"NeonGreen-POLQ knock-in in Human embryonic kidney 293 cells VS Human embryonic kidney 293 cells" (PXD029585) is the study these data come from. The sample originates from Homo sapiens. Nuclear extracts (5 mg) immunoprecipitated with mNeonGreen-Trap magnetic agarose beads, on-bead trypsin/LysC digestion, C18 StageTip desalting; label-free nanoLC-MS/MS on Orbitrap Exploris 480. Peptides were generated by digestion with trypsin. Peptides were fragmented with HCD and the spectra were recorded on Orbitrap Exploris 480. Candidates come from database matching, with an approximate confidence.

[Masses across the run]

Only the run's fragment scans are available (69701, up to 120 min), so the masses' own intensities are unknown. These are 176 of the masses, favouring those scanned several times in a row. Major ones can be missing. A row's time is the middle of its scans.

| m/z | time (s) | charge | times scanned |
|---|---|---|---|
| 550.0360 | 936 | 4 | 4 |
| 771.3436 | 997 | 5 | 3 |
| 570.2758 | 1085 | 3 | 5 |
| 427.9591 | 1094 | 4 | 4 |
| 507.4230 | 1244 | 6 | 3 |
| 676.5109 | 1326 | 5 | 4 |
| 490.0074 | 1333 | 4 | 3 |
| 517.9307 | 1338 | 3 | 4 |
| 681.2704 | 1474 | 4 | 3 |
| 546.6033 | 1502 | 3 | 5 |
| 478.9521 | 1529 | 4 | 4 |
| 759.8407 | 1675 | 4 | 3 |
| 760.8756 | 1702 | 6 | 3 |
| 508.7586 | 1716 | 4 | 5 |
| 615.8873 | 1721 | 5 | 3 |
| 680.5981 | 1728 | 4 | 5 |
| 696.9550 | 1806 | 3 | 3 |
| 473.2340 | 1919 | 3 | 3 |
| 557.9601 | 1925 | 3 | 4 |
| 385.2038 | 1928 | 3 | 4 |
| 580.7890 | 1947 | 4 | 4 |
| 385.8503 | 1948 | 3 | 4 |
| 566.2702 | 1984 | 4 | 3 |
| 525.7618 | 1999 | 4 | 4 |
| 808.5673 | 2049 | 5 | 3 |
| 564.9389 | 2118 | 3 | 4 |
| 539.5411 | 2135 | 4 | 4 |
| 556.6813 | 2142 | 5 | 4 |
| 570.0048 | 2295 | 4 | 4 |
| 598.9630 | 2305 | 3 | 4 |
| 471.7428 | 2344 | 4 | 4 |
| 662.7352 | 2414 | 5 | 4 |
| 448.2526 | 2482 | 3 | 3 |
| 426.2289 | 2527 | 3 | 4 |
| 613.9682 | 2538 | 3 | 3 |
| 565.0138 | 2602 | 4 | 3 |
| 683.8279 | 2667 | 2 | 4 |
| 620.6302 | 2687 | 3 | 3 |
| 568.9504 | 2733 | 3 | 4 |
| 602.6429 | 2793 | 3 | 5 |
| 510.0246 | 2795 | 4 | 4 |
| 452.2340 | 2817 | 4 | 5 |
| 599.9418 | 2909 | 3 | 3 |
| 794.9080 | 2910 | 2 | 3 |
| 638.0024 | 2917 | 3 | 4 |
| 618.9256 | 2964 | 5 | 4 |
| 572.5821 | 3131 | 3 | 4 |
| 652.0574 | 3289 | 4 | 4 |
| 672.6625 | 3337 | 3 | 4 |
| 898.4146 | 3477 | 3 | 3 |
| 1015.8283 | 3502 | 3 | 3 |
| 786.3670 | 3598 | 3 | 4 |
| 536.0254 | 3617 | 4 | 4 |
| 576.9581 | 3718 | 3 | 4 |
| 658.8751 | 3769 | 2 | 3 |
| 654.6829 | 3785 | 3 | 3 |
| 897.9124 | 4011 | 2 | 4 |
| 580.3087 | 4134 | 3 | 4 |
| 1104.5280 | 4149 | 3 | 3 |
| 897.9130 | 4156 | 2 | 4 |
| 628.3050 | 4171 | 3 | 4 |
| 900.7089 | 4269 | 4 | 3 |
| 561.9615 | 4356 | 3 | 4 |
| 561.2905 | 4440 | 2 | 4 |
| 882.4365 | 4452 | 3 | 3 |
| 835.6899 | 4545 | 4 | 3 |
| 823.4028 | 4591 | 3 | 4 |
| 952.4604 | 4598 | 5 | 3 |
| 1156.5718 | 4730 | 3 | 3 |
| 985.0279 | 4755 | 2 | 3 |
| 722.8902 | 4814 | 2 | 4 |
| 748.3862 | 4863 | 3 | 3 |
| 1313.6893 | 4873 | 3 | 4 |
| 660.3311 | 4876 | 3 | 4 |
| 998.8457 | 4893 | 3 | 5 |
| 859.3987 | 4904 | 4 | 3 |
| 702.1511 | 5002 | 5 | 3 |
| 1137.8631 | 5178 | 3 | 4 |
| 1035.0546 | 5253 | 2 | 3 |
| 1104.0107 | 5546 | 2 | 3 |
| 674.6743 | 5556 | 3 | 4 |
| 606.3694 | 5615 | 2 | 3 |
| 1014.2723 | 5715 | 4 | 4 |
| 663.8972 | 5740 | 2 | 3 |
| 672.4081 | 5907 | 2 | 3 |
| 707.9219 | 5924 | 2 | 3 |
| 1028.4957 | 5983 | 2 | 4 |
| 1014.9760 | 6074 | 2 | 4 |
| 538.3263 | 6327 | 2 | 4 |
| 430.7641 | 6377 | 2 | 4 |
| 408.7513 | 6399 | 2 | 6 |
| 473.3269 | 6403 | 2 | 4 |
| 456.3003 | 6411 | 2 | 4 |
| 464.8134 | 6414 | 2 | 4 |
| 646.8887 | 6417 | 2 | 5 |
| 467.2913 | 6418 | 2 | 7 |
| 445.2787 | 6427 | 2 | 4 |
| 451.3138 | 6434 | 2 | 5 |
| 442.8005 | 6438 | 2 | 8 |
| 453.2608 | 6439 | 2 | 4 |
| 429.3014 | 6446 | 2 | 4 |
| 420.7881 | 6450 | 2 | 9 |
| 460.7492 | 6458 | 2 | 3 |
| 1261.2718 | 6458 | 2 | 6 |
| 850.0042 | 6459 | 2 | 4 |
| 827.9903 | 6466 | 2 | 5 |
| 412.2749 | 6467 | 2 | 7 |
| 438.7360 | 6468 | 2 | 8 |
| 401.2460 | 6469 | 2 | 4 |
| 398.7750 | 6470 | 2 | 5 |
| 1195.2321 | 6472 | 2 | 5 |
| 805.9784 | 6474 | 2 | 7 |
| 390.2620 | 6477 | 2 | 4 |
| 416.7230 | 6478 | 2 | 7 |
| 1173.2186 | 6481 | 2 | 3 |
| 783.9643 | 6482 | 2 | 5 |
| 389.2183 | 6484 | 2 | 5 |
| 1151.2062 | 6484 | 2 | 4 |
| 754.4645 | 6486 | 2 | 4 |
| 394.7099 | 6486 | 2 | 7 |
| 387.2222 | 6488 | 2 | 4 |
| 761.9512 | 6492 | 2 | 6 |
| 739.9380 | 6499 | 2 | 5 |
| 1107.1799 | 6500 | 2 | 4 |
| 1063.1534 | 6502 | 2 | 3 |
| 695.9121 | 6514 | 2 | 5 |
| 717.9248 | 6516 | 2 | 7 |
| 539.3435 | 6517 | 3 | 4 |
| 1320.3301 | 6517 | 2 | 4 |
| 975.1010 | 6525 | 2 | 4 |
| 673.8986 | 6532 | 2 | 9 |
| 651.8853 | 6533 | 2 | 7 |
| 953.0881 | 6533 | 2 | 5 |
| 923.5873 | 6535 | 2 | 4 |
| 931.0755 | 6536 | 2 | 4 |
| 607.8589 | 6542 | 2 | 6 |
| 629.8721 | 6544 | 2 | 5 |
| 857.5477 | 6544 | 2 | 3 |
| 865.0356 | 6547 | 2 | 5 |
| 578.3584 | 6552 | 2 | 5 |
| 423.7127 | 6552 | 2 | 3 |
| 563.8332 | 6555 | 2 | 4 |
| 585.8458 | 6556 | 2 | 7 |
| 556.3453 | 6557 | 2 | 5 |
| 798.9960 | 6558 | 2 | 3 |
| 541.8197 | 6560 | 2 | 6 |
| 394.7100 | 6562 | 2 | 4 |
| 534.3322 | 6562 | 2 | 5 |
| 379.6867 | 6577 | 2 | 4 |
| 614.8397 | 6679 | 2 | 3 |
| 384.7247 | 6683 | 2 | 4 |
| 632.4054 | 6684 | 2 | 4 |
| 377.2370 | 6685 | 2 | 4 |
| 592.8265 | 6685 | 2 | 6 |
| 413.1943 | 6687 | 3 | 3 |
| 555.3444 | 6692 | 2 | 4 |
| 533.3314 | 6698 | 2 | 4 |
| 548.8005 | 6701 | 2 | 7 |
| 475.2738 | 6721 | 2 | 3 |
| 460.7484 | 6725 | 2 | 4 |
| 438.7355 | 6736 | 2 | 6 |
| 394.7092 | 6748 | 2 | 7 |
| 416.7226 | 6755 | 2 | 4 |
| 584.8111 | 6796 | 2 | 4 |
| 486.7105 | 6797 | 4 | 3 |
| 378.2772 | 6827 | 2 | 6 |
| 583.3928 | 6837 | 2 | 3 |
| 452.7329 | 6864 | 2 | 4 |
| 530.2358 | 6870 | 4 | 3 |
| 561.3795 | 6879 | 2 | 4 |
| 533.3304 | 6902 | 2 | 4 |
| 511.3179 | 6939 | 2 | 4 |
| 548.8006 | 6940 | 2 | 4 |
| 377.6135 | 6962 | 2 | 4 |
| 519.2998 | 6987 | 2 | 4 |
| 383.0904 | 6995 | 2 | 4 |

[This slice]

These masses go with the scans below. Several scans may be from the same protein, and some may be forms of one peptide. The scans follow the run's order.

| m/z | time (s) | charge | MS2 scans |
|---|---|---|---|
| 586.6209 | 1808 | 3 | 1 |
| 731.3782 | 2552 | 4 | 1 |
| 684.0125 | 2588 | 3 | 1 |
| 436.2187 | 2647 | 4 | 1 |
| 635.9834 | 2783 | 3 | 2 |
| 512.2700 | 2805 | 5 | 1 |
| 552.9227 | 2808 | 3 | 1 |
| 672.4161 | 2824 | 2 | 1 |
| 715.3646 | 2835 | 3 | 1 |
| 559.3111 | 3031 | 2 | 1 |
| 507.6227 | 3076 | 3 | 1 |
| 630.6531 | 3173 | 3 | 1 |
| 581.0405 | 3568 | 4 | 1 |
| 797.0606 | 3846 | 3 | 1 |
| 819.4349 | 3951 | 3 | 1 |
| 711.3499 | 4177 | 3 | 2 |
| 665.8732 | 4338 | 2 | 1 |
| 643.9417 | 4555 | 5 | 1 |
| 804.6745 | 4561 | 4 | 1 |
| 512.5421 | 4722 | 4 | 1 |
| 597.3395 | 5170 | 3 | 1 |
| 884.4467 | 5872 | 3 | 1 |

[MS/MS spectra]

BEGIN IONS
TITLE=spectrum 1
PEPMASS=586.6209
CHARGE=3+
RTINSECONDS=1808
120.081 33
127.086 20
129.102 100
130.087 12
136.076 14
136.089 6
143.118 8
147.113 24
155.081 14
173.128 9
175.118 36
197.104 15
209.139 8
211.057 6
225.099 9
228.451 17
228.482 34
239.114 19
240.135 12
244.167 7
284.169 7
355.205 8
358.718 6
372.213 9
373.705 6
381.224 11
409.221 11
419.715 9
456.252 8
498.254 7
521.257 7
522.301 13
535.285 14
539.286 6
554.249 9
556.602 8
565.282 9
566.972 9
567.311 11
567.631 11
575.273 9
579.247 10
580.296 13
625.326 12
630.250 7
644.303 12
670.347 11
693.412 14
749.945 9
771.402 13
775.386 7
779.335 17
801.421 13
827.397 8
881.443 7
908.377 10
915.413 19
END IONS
Assignment: HTGILKEAEAEM(+15.99)QER
ID confidence: 99%
From: Protein MCM10 homolog (MCM10, Q7L590)
Ions assigned: y1 at 175.118, b2 at 239.114, b7-H2O^2 at 381.224, b4 at 409.221, b5 at 522.301, y4 at 579.247, y5-CH4SO at 644.303, y6 at 779.335, y7 at 908.377, y8-CH4SO at 915.413

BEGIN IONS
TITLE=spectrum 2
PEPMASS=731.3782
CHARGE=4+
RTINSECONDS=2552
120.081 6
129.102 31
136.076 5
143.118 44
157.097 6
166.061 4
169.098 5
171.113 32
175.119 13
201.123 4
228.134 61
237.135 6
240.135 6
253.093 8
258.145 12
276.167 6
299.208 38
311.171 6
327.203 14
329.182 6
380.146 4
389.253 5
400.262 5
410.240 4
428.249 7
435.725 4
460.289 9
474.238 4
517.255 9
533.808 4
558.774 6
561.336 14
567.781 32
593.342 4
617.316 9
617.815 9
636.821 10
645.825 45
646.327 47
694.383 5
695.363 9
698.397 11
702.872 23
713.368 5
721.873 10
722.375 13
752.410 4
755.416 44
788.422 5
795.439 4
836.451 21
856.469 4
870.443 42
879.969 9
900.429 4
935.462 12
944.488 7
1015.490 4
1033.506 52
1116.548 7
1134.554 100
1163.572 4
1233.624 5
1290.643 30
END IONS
Assignment: RFLQSSSEVESPAVPSSSRQPPAQPPR at M+1
ID confidence: 80%
From: Protein MCM10 homolog (MCM10, Q7L590), if the peptide is right
Ions assigned: F immonium at 120.081, y1 at 175.119, y13^2 at 702.872, y14^2 at 752.410, y16^2 at 836.451, y17^2 at 879.969, b8 at 935.462, y18^2 at 944.488, b10 at 1163.572

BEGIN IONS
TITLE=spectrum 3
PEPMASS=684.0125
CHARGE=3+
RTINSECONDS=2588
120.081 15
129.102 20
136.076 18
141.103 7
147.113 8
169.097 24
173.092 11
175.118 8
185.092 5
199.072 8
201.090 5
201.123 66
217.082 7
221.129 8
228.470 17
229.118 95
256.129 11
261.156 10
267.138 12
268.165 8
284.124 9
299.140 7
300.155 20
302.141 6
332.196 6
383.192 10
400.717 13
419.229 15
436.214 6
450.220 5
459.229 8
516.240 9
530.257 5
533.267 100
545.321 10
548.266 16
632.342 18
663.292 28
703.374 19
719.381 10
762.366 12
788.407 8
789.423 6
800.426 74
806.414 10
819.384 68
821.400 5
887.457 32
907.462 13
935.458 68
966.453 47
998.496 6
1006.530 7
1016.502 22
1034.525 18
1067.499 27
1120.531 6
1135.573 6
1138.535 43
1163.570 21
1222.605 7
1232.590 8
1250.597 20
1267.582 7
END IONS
Assignment: RFLQSSSEVESPAVPSSSR
ID confidence: 99%
From: Protein MCM10 homolog (MCM10, Q7L590)
Ions assigned: F immonium at 120.081, int PA-CO at 141.103, int PA at 169.097, y1 at 175.118, int SP at 185.092, int SE-H2O at 199.072, int EV-CO at 201.123, int SE at 217.082, int EV at 229.118, int SPA at 256.129, y5^2 at 267.138, int PAV at 268.165, y8^2 at 400.717, y4 at 436.214, b8-H2O^2 at 459.229, y5-NH3 at 516.240, y5 at 533.267, b4 at 545.321, y7 at 703.374, b6 at 719.381, b7-H2O at 788.407, y8 at 800.426, b7 at 806.414, y9 at 887.457, a8 at 907.462, b8 at 935.458, y10-H2O at 998.496, a9 at 1006.530, y10 at 1016.502, b9 at 1034.525, a10 at 1135.573, b10 at 1163.570, a11 at 1222.605, b11-H2O at 1232.590, b11 at 1250.597

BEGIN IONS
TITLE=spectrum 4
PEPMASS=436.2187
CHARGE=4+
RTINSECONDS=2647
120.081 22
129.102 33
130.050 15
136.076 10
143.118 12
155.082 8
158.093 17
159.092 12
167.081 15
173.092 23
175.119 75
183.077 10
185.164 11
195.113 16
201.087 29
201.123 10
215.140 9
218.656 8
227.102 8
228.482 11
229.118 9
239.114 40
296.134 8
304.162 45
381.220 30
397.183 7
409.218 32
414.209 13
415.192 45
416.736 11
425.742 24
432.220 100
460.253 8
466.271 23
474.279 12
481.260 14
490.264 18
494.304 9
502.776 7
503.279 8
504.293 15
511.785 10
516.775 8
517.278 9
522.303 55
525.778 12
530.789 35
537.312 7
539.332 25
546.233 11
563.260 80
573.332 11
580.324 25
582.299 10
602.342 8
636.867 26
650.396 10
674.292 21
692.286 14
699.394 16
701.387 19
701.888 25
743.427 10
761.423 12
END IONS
Relative to scan 1, the neutral mass is about 16.00 Da lighter. Recurring here: scan 1's b2, b4, b5 and y1. Shifted by that mass: that scan's y4 to 563.260.
Assignment: HTGILKEAEAEMQER
ID confidence: 99%
From: Protein MCM10 homolog (MCM10, Q7L590)
Ions assigned: y1-NH3 at 158.093, int EA-CO at 173.092, y1 at 175.119, int EA-H2O at 183.077, int EA at 201.087, b2 at 239.114, b3 at 296.134, y2 at 304.162, b7-H2O^2 at 381.220, b4 at 409.218, y3-H2O at 414.209, y3-NH3 at 415.192, b8-H2O^2 at 416.736, b8^2 at 425.742, y3 at 432.220, b9-H2O^2 at 481.260, b9^2 at 490.264, b5-H2O at 504.293, b10-H2O^2 at 516.775, b10-H2O^2 isotope at 517.278, b5 at 522.303, b10^2 at 525.778, y4-NH3 at 546.233, y4 at 563.260, b6 at 650.396, y5-H2O at 674.292, b7-H2O at 761.423

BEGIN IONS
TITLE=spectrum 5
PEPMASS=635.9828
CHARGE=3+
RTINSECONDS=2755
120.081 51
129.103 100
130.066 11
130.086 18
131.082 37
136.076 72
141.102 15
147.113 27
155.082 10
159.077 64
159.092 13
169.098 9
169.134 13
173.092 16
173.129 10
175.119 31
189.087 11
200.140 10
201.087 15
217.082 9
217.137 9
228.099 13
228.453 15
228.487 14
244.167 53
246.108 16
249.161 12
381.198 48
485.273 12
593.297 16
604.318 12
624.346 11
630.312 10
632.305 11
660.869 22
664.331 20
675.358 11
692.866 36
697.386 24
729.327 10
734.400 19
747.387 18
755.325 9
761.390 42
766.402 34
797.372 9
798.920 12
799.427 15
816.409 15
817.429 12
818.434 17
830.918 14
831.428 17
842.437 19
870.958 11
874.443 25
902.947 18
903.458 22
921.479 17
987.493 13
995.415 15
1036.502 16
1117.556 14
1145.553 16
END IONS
Assignment: TGSEFPRLEGAPATM(+15.99)TPK
ID confidence: 99%
From: Protein MCM10 homolog (MCM10, Q7L590)
Ions assigned: F immonium at 120.081, y1-H2O at 129.103, y1-NH3 at 130.086, a2 at 131.082, int AP-CO at 141.102, y1 at 147.113, int AT-H2O at 155.082, b2 at 159.077, int AP at 169.098, int AT at 173.092, int SE-CO at 189.087, int SE at 217.082, b3-H2O at 228.099, y2 at 244.167, b3 at 246.108, y7^2 at 381.198, y5 at 593.297, int PRLEGA at 624.346, prec-NH3^3 at 630.312, y13-CH4SO^2 at 660.869, y6 at 664.331, y13^2 at 692.866, y7-CH4SO at 697.386, y14-CH4SO^2 at 734.400, y7 at 761.390, y14^2 at 766.402, y15-CH4SO^2 at 798.920, y15-CH4SO^2 isotope at 799.427, y15^2 at 830.918, y16-CH4SO^2 at 842.437, y16^2 at 874.443, y17^2 at 902.947, b11 at 1145.553

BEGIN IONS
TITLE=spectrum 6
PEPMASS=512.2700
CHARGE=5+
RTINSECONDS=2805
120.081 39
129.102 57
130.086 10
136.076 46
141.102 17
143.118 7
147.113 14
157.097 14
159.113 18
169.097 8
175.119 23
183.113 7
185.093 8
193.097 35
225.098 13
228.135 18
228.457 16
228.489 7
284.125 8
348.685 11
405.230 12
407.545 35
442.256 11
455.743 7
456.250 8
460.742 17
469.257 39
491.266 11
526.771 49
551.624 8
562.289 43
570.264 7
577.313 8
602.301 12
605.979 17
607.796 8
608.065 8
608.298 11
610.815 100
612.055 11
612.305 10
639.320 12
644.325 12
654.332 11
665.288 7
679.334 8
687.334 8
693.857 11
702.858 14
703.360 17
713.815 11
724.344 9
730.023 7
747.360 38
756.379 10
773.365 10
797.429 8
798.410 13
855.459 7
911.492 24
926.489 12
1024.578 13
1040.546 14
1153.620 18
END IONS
Assignment: INAVERDLLEPSPADQLGNGHRR
ID confidence: 99%
From: Ankyrin repeat and LEM domain-containing protein 2 (ANKLE2, Q86XL3)
Ions assigned: int PA-CO at 141.102, int PS-CO at 157.097, int PA at 169.097, y1 at 175.119, int PS at 185.093, b2 at 228.135, int PAD at 284.125, y6^2 at 348.685, y7^2 at 405.230, y11^3 at 407.545, b8^2 at 456.250, y8-NH3^2 at 460.742, y8^2 at 469.257, y9^2 at 526.771, y10^2 at 562.289, b10^2 at 577.313, y11-NH3^2 at 602.301, y11^2 at 610.815, y12^2 at 654.332, y6-NH3 at 679.334, y13-H2O^2 at 693.857, y13^2 at 702.858, y13^2 isotope at 703.360, b7 at 798.410, b8 at 911.492, b9 at 1024.578, b10 at 1153.620

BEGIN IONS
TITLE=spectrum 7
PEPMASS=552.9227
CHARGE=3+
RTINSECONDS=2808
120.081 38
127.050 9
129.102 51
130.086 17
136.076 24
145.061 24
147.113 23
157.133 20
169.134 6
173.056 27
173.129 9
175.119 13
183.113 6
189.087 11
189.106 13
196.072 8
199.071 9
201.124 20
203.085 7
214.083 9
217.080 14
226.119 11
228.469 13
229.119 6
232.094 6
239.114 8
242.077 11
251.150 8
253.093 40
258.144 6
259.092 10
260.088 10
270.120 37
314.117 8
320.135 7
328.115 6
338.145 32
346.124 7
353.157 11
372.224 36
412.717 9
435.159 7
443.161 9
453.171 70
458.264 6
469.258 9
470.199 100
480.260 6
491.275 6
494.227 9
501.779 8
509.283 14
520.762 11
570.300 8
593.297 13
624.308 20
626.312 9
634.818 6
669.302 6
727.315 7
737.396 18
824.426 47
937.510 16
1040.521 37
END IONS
Assignment: DGSEEVCLSIDHPQK
ID confidence: 99%
From: Protein MCM10 homolog (MCM10, Q7L590)
Ions assigned: y1-H2O at 129.102, y1-NH3 at 130.086, a2 at 145.061, y1 at 147.113, b2 at 173.056, a3 at 232.094, b3-H2O at 242.077, y2-NH3 at 258.144, b3 at 260.088, int SEE-H2O at 328.115, int SEE at 346.124, y3 at 372.224, y7^2 at 412.717, y8^2 at 469.258, y4-H2O at 491.275, y4 at 509.283, y9^2 at 520.762, y10^2 at 570.300, y5 at 624.308, y11-NH3^2 at 626.312, y11^2 at 634.818, y6 at 737.396, y7 at 824.426, y8 at 937.510, y9 at 1040.521

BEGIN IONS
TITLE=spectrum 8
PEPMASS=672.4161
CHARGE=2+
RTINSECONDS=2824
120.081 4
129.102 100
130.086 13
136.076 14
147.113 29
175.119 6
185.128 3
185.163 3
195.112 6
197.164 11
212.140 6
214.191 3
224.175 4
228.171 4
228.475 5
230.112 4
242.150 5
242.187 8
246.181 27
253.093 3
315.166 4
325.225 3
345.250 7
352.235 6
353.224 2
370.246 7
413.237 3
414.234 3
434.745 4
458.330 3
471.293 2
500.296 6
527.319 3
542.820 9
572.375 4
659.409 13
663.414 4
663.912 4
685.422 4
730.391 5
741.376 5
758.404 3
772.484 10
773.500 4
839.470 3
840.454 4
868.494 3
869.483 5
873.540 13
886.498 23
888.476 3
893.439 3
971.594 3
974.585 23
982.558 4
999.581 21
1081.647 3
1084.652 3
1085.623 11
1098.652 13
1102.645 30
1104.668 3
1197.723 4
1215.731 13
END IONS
Assignment: KIQTTLSNLVVK
ID confidence: 99%
From: Protein MCM10 homolog (MCM10, Q7L590)
Ions assigned: y1-H2O at 129.102, y1-NH3 at 130.086, y1 at 147.113, a2 at 214.191, b2-H2O at 224.175, y2-H2O at 228.171, int QT at 230.112, int IQ at 242.150, b2 at 242.187, y2 at 246.181, int LSN at 315.166, y3 at 345.250, b3-H2O at 352.235, b3 at 370.246, int SNLV at 414.234, b8-H2O^2 at 434.745, y4 at 458.330, b4 at 471.293, b9^2 at 500.296, y10-H2O^2 at 542.820, y5 at 572.375, y6 at 659.409, prec-H2O^2 at 663.414, prec-H2O^2 isotope at 663.912, b6 at 685.422, y7 at 772.484, b8-H2O at 868.494, y8 at 873.540, b8 at 886.498, a9 at 971.594, y9 at 974.585, b9-NH3 at 982.558, b9 at 999.581, y10-NH3 at 1085.623, b10 at 1098.652, y10 at 1102.645, b11 at 1197.723, y11 at 1215.731

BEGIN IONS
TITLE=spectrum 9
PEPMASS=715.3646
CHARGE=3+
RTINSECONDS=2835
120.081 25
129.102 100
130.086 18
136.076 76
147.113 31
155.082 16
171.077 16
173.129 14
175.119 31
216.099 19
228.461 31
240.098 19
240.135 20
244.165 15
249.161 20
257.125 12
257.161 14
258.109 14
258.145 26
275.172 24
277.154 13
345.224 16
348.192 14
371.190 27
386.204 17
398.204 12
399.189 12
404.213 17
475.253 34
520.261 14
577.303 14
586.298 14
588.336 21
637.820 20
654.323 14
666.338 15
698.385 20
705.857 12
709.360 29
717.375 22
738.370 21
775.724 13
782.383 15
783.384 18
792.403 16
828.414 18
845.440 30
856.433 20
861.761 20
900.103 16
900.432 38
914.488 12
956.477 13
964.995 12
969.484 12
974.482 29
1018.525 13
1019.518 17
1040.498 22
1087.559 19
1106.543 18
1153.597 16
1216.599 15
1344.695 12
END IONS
Assignment: QSSLQQQKELEQELAEQK
ID confidence: 99%
From: Nesprin-1 (SYNE1, Q8NF91)
Ions assigned: y1-H2O at 129.102, y1-NH3 at 130.086, y1 at 147.113, b2 at 216.099, int EQ-H2O at 240.098, int QQ at 257.125, y2-H2O at 257.161, int EQ at 258.109, y2-NH3 at 258.145, y2 at 275.172, int LEQ at 371.190, y3-H2O at 386.204, b4-H2O at 398.204, b4-NH3 at 399.189, y3 at 404.213, y4 at 475.253, b9-H2O^2 at 520.261, b10-NH3^2 at 577.303, y5 at 588.336, b6-H2O at 654.323, b12-NH3^2 at 705.857, prec-H2O^3 at 709.360, y6 at 717.375, b7-H2O at 782.383, y13-NH3^2 at 792.403, y7-NH3 at 828.414, y7 at 845.440, y14-NH3^2 at 856.433, y8-H2O at 956.477, y16^2 at 964.995, y8 at 974.482, b9-NH3 at 1040.498, y9 at 1087.559, b10-NH3 at 1153.597, y10 at 1216.599, y11 at 1344.695

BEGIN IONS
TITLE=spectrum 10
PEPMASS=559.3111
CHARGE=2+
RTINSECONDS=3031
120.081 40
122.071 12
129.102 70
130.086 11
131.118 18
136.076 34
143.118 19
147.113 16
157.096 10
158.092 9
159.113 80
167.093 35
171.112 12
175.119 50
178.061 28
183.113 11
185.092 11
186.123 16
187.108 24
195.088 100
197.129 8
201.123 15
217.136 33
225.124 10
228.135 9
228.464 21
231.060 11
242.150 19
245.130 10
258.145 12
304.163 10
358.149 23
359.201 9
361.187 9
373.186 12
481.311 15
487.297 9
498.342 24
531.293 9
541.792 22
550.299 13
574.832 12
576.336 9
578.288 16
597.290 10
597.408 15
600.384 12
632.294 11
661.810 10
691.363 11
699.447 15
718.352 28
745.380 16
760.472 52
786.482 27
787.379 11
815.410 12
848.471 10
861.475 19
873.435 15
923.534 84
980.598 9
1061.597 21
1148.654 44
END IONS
Assignment: GHYYVPLLR
ID confidence: 99%
From: Ankyrin repeat and LEM domain-containing protein 2 (ANKLE2, Q86XL3)
Ions assigned: Y immonium at 136.076, y1-NH3 at 158.092, a2 at 167.093, y1 at 175.119, b2 at 195.088, b3 at 358.149, y4-NH3 at 481.311, y4 at 498.342, y5 at 597.408, y6 at 760.472, y7 at 923.534
Probable co-eluting peptide: LDDTPSGAGKFPAGHSVIQLAR, charge 4, m/z 560.05; its peaks: y4 at 487.297, y5 at 600.384, y6 at 699.447, y7 at 786.482, y11 at 1148.654

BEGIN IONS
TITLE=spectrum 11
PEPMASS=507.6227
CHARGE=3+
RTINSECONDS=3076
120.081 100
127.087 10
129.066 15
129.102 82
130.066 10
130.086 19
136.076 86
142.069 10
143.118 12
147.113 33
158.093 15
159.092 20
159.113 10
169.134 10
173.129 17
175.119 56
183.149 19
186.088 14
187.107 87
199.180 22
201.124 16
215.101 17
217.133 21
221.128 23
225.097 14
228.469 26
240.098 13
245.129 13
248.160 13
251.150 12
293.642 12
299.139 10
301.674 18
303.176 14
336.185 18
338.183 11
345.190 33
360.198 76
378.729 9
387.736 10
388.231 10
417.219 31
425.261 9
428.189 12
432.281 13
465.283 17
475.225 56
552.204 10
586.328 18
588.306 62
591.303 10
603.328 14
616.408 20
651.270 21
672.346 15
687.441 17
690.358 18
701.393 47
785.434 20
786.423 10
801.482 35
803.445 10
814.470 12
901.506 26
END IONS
Assignment: QQILHSIIIDGQR
ID confidence: 99%
From: Nesprin-1 (SYNE1, Q8NF91)
Ions assigned: y1-NH3 at 158.093, y1 at 175.119, b2-NH3 at 240.098, b5-H2O^2 at 301.674, y2 at 303.176, int LHS at 338.183, b6-H2O^2 at 345.190, y3 at 360.198, b4-H2O at 465.283, y4 at 475.225, y5 at 588.306, b5-NH3 at 603.328, b6-NH3 at 690.358, y6 at 701.393, b7-NH3 at 803.445, y7 at 814.470, y8 at 901.506

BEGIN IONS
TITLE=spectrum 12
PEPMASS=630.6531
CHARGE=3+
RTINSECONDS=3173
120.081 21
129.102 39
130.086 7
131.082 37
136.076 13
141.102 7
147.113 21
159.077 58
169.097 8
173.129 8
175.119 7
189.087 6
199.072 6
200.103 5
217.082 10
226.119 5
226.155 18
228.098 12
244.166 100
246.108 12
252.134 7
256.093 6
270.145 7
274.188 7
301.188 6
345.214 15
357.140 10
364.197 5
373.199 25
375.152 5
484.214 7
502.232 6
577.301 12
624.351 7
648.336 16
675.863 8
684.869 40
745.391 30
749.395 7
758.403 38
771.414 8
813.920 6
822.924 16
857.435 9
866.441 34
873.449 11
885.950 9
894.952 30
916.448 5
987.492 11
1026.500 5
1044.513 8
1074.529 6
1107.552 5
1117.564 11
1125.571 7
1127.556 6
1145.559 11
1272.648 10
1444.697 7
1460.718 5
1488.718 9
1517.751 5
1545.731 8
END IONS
Relative to scan 5, the neutral mass is about 15.99 Da lighter. Recurring here: scan 5's b2, b3, b11, y1 and y2. Moved by the same mass, divided by the ion's charge: scan 5's y5 to 577.301, y6 to 648.336, y7 to 745.391, y7^2 to 373.199, y13^2 to 684.869.
Assignment: TGSEFPRLEGAPATMTPK
ID confidence: 99%
From: Protein MCM10 homolog (MCM10, Q7L590)
Ions assigned: F immonium at 120.081, y1-H2O at 129.102, y1-NH3 at 130.086, a2 at 131.082, int AP-CO at 141.102, y1 at 147.113, b2 at 159.077, int AP at 169.097, int SE-CO at 189.087, int SE-H2O at 199.072, int SE at 217.082, int GAP at 226.119, y2-H2O at 226.155, b3-H2O at 228.098, y2 at 244.166, b3 at 246.108, int PAT-H2O at 252.134, int PAT at 270.145, y3 at 345.214, b4-H2O at 357.140, y7-H2O^2 at 364.197, y7^2 at 373.199, b4 at 375.152, int PATMT at 502.232, y5 at 577.301, int PRLEGA at 624.351, y6 at 648.336, y13-H2O^2 at 675.863, y13^2 at 684.869, y7 at 745.391, y14-H2O^2 at 749.395, y14^2 at 758.403, y15-H2O^2 at 813.920, y15^2 at 822.924, y16-H2O^2 at 857.435, y16^2 at 866.441, y9 at 873.449, y17-H2O^2 at 885.950, y17^2 at 894.952, b10 at 1074.529, a11 at 1117.564, b11-H2O at 1127.556, b11 at 1145.559, a15 at 1517.751, b15 at 1545.731

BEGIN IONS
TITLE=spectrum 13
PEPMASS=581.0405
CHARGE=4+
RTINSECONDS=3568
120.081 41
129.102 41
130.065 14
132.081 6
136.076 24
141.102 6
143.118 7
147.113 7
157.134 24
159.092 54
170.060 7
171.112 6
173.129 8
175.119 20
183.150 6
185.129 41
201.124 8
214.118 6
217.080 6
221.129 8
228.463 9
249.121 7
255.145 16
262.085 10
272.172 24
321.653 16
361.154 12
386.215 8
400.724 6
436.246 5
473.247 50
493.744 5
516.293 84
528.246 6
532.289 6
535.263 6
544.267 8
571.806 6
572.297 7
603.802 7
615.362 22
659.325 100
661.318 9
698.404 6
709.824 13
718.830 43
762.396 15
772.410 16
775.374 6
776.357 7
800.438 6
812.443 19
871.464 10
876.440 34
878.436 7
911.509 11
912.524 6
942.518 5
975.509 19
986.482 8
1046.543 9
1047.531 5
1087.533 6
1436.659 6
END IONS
Assignment: KAVEKGEEDTFSDLIWSNPR
ID confidence: 99%
From: Ankyrin repeat and LEM domain-containing protein 2 (ANKLE2, Q86XL3)
Ions assigned: F immonium at 120.081, b3-H2O^2 at 141.102, int AV-CO at 143.118, W immonium at 159.092, int AV at 171.112, y1 at 175.119, int DT at 217.080, int TF-CO at 221.129, int TF at 249.121, y2-NH3 at 255.145, y2 at 272.172, y5-NH3^2 at 321.653, y3 at 386.215, y4 at 473.247, b9^2 at 493.744, b10-H2O^2 at 535.263, b10^2 at 544.267, y5 at 659.325, b12^2 at 661.318, b13-H2O^2 at 709.824, b13^2 at 718.830, y6 at 772.410, b14^2 at 775.374, b9 at 986.482, b10 at 1087.533, b13 at 1436.659

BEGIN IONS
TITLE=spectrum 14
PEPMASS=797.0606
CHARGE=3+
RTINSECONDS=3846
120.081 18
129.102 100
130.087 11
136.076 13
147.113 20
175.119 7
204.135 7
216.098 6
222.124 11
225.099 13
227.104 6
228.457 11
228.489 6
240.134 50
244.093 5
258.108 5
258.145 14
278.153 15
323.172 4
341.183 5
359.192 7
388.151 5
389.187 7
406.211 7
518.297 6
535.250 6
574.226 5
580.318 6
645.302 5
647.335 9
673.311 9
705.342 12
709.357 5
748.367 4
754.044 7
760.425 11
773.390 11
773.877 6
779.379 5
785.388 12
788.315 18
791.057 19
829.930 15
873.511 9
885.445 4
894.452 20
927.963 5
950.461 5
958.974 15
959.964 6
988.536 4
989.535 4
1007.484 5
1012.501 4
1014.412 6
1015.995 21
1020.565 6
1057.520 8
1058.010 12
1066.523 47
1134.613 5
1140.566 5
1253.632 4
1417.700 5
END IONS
Assignment: EKTNEELQEELRNLQEQMK
ID confidence: 99%
From: Protein MCM10 homolog (MCM10, Q7L590)
Ions assigned: y1-H2O at 129.102, y1-NH3 at 130.087, y1 at 147.113, int TN at 216.098, b2-H2O at 240.134, int NE at 244.093, int QE at 258.108, b2 at 258.145, y2 at 278.153, b3-H2O at 341.183, b3 at 359.192, y3-NH3 at 389.187, y3 at 406.211, y4 at 535.250, y9^2 at 580.318, y5-H2O at 645.302, y11^2 at 709.357, y18^3 at 754.044, y12^2 at 773.390, prec-H2O^3 at 791.057, y13^2 at 829.930, y14-H2O^2 at 885.445, y14^2 at 894.452, b15^2 at 927.963, y15-NH3^2 at 950.461, y15^2 at 958.974, y16-NH3^2 at 1007.484, y16^2 at 1015.995, y17-H2O^2 at 1057.520, y17-NH3^2 at 1058.010, y17^2 at 1066.523, y11 at 1417.700

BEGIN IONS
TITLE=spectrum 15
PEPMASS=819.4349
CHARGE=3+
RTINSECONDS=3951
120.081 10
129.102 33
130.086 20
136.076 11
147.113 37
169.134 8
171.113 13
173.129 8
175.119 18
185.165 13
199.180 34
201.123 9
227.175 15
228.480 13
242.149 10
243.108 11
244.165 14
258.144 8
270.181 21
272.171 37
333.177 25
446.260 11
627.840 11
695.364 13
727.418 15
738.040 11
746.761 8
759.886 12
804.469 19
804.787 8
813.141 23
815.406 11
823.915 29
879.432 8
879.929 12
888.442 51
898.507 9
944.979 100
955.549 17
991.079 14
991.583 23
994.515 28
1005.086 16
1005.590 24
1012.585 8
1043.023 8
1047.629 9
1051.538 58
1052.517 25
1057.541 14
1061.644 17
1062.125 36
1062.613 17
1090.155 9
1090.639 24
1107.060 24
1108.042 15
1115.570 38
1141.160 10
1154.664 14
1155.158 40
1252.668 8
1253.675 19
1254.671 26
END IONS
Assignment: LLQNVLEQEQEQVLYSRPNR
ID confidence: 90%
From: Nesprin-1 (SYNE1, Q8NF91)
Ions assigned: Y immonium at 136.076, y1 at 175.119, a2 at 199.180, b2 at 227.175, y11^2 at 695.364, y12^2 at 759.886, y13-NH3^2 at 815.406, y13^2 at 823.915, y14-H2O^2 at 879.432, y14-NH3^2 at 879.929, y14^2 at 888.442, y15^2 at 944.979, y16^2 at 994.515, y17-NH3^2 at 1043.023, y17^2 at 1051.538, y18-NH3^2 at 1107.060, y18^2 at 1115.570

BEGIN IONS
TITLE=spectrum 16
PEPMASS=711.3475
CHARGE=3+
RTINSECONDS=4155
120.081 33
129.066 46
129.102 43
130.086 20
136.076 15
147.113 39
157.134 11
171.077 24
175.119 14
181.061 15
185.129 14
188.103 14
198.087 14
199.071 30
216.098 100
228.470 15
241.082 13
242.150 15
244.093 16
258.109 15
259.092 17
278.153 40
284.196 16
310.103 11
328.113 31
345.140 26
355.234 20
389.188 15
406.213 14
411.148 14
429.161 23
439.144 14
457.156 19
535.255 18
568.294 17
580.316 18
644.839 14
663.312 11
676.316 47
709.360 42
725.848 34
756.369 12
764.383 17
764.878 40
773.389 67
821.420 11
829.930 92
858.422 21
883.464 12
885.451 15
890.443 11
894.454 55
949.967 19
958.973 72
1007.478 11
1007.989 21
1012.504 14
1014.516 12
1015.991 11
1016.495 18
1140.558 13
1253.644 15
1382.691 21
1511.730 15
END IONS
Against scan 14, the neutral mass is about 257.14 Da lighter. The peaks in common include scan 14's y4, y9^2, y11^2, y12^2, y13^2, y14^2, y15^2 and y16^2.
Assignment: TNEELQEELRNLQEQMK
ID confidence: 99%
From: Protein MCM10 homolog (MCM10, Q7L590)
Ions assigned: y1-H2O at 129.102, y1-NH3 at 130.086, y1 at 147.113, a2 at 188.103, b2-H2O at 198.087, b2-NH3 at 199.071, b2 at 216.098, int EE-H2O at 241.082, int LQ at 242.150, int NE at 244.093, int QE at 258.109, int EE at 259.092, y2 at 278.153, b3-NH3 at 328.113, b3 at 345.140, y3-NH3 at 389.188, y3 at 406.213, b4-NH3 at 457.156, y4 at 535.255, y9^2 at 580.316, y10^2 at 644.839, y5 at 663.312, y11^2 at 709.360, y12-H2O^2 at 764.383, y12-NH3^2 at 764.878, y12^2 at 773.389, y13-NH3^2 at 821.420, y13^2 at 829.930, y14-H2O^2 at 885.451, y7 at 890.443, y14^2 at 894.454, y15-H2O^2 at 949.967, y15^2 at 958.973, y16-NH3^2 at 1007.478, y16-NH3^2 isotope at 1007.989, y16^2 at 1015.991, y16^2 isotope at 1016.495

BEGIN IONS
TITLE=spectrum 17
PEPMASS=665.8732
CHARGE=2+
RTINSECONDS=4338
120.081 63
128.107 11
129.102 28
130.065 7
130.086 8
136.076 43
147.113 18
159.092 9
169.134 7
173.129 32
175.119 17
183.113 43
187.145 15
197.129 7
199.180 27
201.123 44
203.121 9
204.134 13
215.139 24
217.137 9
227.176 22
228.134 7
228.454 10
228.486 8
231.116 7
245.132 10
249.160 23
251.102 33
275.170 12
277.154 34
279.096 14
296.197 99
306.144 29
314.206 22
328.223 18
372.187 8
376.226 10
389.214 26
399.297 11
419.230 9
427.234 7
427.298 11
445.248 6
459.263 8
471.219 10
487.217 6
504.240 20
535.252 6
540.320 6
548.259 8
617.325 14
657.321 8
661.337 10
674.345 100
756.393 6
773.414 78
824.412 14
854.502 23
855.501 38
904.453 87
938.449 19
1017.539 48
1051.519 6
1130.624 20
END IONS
Assignment: VTLLMVGLDNAGK
ID confidence: 99%
From: ADP-ribosylation factor-like protein 13B (ARL13B, Q3SXY8)
Ions assigned: y1-H2O at 129.102, y1-NH3 at 130.086, y1 at 147.113, a2 at 173.129, b2-H2O at 183.113, int TL-CO at 187.145, int TL-H2O at 197.129, int LL-CO at 199.180, b2 at 201.123, int MV-CO at 203.121, y2 at 204.134, int TL at 215.139, int LM-CO at 217.137, int LL at 227.176, int MV at 231.116, int LM at 245.132, y3 at 275.170, b3-H2O at 296.197, b3 at 314.206, int TLL at 328.223, y4-NH3 at 372.187, y4 at 389.214, int TLLM at 459.263, y5-NH3 at 487.217, y5 at 504.240, b5-H2O at 540.320, y6 at 617.325, y7-NH3 at 657.321, y7 at 674.345, y8-NH3 at 756.393, y8 at 773.414, y9 at 904.453, y10 at 1017.539, y11 at 1130.624

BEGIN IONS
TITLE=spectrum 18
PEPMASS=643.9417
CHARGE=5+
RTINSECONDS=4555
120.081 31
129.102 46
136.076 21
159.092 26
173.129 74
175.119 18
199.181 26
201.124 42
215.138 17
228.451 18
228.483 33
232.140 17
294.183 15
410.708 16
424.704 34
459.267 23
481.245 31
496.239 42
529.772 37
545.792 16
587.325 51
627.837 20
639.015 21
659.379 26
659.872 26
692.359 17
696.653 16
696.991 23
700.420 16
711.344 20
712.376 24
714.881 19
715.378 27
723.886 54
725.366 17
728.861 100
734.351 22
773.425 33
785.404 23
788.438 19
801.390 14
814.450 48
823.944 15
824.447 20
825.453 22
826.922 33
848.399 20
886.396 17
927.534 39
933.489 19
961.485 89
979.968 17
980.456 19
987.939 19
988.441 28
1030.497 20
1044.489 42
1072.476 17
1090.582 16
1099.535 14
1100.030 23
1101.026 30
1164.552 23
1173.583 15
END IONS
Assignment: APRGEEAHLPPVSDLTVEFDKLNLQNIGR
ID confidence: 99%
From: Ankyrin repeat and LEM domain-containing protein 2 (ANKLE2, Q86XL3)
Ions assigned: F immonium at 120.081, int TV-CO at 173.129, y1 at 175.119, int TV at 201.124, int LT at 215.138, y2 at 232.140, int PPV at 294.183, b8^2 at 424.704, y4 at 459.267, b9^2 at 481.245, int PPVSD at 496.239, b10^2 at 529.772, y5 at 587.325, b12^2 at 627.837, b7 at 711.344, y12-H2O^2 at 714.881, y12-NH3^2 at 715.378, y12^2 at 723.886, b14^2 at 728.861, y13^2 at 773.425, b15^2 at 785.404, y7 at 814.450, y14^2 at 823.944, y14^2 isotope at 824.447, b16-H2O^2 at 826.922, b8 at 848.399, y8 at 927.534, a9 at 933.489, b9 at 961.485

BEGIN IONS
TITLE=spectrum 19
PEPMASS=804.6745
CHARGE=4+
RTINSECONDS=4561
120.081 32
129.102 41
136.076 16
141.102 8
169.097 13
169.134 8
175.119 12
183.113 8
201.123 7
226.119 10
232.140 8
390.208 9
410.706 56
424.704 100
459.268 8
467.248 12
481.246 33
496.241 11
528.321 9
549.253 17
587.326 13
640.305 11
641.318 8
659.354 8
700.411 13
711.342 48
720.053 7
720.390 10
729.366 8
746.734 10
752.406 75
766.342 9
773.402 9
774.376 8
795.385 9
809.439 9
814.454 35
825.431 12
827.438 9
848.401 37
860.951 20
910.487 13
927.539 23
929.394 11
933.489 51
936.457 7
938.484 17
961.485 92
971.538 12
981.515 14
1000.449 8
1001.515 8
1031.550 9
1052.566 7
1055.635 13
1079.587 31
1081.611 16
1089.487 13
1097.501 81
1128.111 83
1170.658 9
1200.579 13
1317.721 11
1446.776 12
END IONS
Same neutral mass as scan 18, at another charge and at about the same time. Recurring here: scan 18's b9, b9^2, y1, y2, y4, y5, y7 and y8.
Assignment: APRGEEAHLPPVSDLTVEFDKLNLQNIGR
ID confidence: 99%
From: Ankyrin repeat and LEM domain-containing protein 2 (ANKLE2, Q86XL3)
Ions assigned: F immonium at 120.081, a2 at 141.102, b2 at 169.097, y1 at 175.119, int TV-H2O at 183.113, int TV at 201.123, y2 at 232.140, b8^2 at 424.704, y4 at 459.268, b9^2 at 481.246, int PPVSD at 496.241, y9^2 at 528.321, y5 at 587.326, b6 at 640.305, y6 at 700.411, b7 at 711.342, y19^3 at 720.053, y19^3 isotope at 720.390, y20^3 at 752.406, y7 at 814.454, b8 at 848.401, y8 at 927.539, a9 at 933.489, b9 at 961.485, y17^2 at 981.515, y9 at 1055.635, y19^2 at 1079.587, y20^2 at 1128.111, y10 at 1170.658, y11 at 1317.721, y12 at 1446.776

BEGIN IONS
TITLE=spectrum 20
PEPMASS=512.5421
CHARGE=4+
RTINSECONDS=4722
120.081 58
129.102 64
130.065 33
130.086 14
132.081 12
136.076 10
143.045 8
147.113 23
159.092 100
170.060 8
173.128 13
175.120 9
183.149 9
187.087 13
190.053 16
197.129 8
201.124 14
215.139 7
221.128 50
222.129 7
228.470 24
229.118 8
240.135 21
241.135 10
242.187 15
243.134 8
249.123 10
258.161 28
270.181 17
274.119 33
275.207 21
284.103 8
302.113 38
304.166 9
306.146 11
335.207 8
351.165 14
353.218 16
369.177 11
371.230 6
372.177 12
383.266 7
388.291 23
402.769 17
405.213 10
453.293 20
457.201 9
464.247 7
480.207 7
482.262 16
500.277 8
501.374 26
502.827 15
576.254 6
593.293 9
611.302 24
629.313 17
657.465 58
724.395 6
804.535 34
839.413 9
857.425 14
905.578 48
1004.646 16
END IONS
Assignment: EKLEEIDWVTFGVILKK
ID confidence: 99%
From: Protein MCM10 homolog (MCM10, Q7L590)
Ions assigned: F immonium at 120.081, y1-H2O at 129.102, y1-NH3 at 130.086, y1 at 147.113, W immonium at 159.092, int VT-CO at 173.128, int VT at 201.124, int LE-CO at 215.139, int TF-CO at 221.128, int ID at 229.118, b2-H2O at 240.135, int KL at 242.187, int LE at 243.134, int TF at 249.123, int GVI at 270.181, int DW-CO at 274.119, y2 at 275.207, int DW at 302.113, int FGV at 304.166, int TFG at 306.146, b3-H2O at 353.218, b3 at 371.230, int LEE at 372.177, int GVIL at 383.266, y3 at 388.291, y7^2 at 402.769, int VTFG at 405.213, y8^2 at 453.293, b4-H2O at 482.262, b4 at 500.277, y4 at 501.374, y9^2 at 502.827, b5-H2O at 611.302, b5 at 629.313, y6 at 657.465, b6-H2O at 724.395, y7 at 804.535, b7-H2O at 839.413, b7 at 857.425, y8 at 905.578, y9 at 1004.646

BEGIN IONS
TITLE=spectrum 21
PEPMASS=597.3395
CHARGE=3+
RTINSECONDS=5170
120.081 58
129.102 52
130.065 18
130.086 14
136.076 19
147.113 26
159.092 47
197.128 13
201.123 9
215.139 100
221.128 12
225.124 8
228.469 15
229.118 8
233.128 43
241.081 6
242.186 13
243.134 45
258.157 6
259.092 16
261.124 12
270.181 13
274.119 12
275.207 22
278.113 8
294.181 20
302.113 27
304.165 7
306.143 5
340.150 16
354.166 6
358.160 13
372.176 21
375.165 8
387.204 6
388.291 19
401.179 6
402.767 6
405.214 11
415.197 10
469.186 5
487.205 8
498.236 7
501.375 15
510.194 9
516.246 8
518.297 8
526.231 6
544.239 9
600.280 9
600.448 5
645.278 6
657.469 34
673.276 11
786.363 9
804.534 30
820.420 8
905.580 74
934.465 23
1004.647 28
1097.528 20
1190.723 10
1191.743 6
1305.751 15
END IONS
Against scan 20, this peptide measures about 257.14 Da lighter. Recurring here: that scan's y2, y3, y4, y6, y7, y7^2, y8 and y9. Moved by the same mass: scan 20's b4 to 243.134 (b2 here), b5 to 372.176 (b3 here), b7 to 600.280 (b5 here).
Assignment: LEEIDWVTFGVILKK
ID confidence: 99%
From: Protein MCM10 homolog (MCM10, Q7L590)
Ions assigned: F immonium at 120.081, y1-H2O at 129.102, y1-NH3 at 130.086, y1 at 147.113, W immonium at 159.092, int VT at 201.123, a2 at 215.139, b2-H2O at 225.124, int ID at 229.118, int EE-H2O at 241.081, int LK at 242.186, b2 at 243.134, int EE at 259.092, int GVI at 270.181, int DW-CO at 274.119, y2 at 275.207, int DW at 302.113, int FGV at 304.165, int TFG at 306.143, int EID-H2O at 340.150, b3-H2O at 354.166, int EID at 358.160, b3 at 372.176, int WVT at 387.204, y3 at 388.291, int DWV at 401.179, y7^2 at 402.767, int VTFG at 405.214, int IDW at 415.197, int EEID at 487.205, y4 at 501.375, int EIDW at 544.239, b5 at 600.280, y5 at 600.448, y6 at 657.469, b6 at 786.363, y7 at 804.534, y8 at 905.580, y9 at 1004.647, y10 at 1190.723, y11 at 1305.751

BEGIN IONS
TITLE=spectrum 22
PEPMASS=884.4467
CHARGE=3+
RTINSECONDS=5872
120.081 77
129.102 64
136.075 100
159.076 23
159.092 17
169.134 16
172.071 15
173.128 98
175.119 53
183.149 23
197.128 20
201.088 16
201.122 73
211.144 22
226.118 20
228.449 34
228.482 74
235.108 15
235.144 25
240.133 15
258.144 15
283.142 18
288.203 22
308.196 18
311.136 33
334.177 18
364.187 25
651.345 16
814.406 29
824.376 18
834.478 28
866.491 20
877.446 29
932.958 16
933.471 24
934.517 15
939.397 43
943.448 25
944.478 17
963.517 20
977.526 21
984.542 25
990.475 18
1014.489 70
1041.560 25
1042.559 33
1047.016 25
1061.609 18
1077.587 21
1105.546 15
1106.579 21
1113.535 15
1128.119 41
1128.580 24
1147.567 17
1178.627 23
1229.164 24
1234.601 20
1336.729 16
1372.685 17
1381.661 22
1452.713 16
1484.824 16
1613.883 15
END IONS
Assignment: SAVTSLLDGLNQAFEEVSSQSGGAKR
ID confidence: 90%
From: Nesprin-1 (SYNE1, Q8NF91)
Ions assigned: F immonium at 120.081, b2 at 159.076, y1 at 175.119, b3-H2O at 240.133, b3 at 258.144, y9 at 877.446, y18^2 at 932.958, y19^2 at 990.475, y20^2 at 1047.016, y11 at 1105.546, y12 at 1234.601, y13 at 1381.661, y14 at 1452.713

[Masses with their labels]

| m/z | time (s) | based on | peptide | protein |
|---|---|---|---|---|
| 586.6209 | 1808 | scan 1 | HTGILKEAEAEM(+15.99)QER | MCM10 |
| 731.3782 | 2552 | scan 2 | RFLQSSSEVESPAVPSSSRQPPAQPPR at M+1 (uncertain) | MCM10, if the peptide is right |
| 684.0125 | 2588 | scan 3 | RFLQSSSEVESPAVPSSSR | MCM10 |
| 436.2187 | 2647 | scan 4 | HTGILKEAEAEMQER | MCM10 |
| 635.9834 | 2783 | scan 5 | TGSEFPRLEGAPATM(+15.99)TPK | MCM10 |
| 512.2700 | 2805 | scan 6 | INAVERDLLEPSPADQLGNGHRR | ANKLE2 |
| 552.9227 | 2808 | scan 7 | DGSEEVCLSIDHPQK | MCM10 |
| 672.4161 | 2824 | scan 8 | KIQTTLSNLVVK | MCM10 |
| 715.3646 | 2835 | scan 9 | QSSLQQQKELEQELAEQK | SYNE1 |
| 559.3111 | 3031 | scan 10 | GHYYVPLLR | ANKLE2 |
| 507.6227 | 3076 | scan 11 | QQILHSIIIDGQR | SYNE1 |
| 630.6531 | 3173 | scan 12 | TGSEFPRLEGAPATMTPK | MCM10 |
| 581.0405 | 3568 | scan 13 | KAVEKGEEDTFSDLIWSNPR | ANKLE2 |
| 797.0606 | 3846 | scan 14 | EKTNEELQEELRNLQEQMK | MCM10 |
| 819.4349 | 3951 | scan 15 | LLQNVLEQEQEQVLYSRPNR | SYNE1 |
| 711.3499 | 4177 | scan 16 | TNEELQEELRNLQEQMK | MCM10 |
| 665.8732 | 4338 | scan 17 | VTLLMVGLDNAGK | ARL13B |
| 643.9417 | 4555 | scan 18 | APRGEEAHLPPVSDLTVEFDKLNLQNIGR | ANKLE2 |
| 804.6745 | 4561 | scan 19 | APRGEEAHLPPVSDLTVEFDKLNLQNIGR | ANKLE2 |
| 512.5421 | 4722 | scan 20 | EKLEEIDWVTFGVILKK | MCM10 |
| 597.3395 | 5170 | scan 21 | LEEIDWVTFGVILKK | MCM10 |
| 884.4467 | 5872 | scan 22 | SAVTSLLDGLNQAFEEVSSQSGGAKR | SYNE1 |

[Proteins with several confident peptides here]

- Scans 1, 3, 4, 5, 7, 8, 12, 14, 16, 20 and 21: 9 peptides of Protein MCM10 homolog (MCM10, Q7L590). These scans cover residues 109-127, 287-303, 363-377, 482-493, 583-601, 610-627 and 741-755 of its 875 residues. Scan 2 may belong here too.
- Scans 6, 10, 13, 18 and 19: 4 peptides of Ankyrin repeat and LEM domain-containing protein 2 (ANKLE2, Q86XL3). These scans cover residues 315-334, 474-482, 718-746 and 767-789 of its 938 residues.
- Scans 9, 11, 15 and 22: 4 peptides of Nesprin-1 (SYNE1, Q8NF91). These scans cover residues 6228-6245, 6312-6331, 6349-6374 and 7508-7520 of its 8797 residues.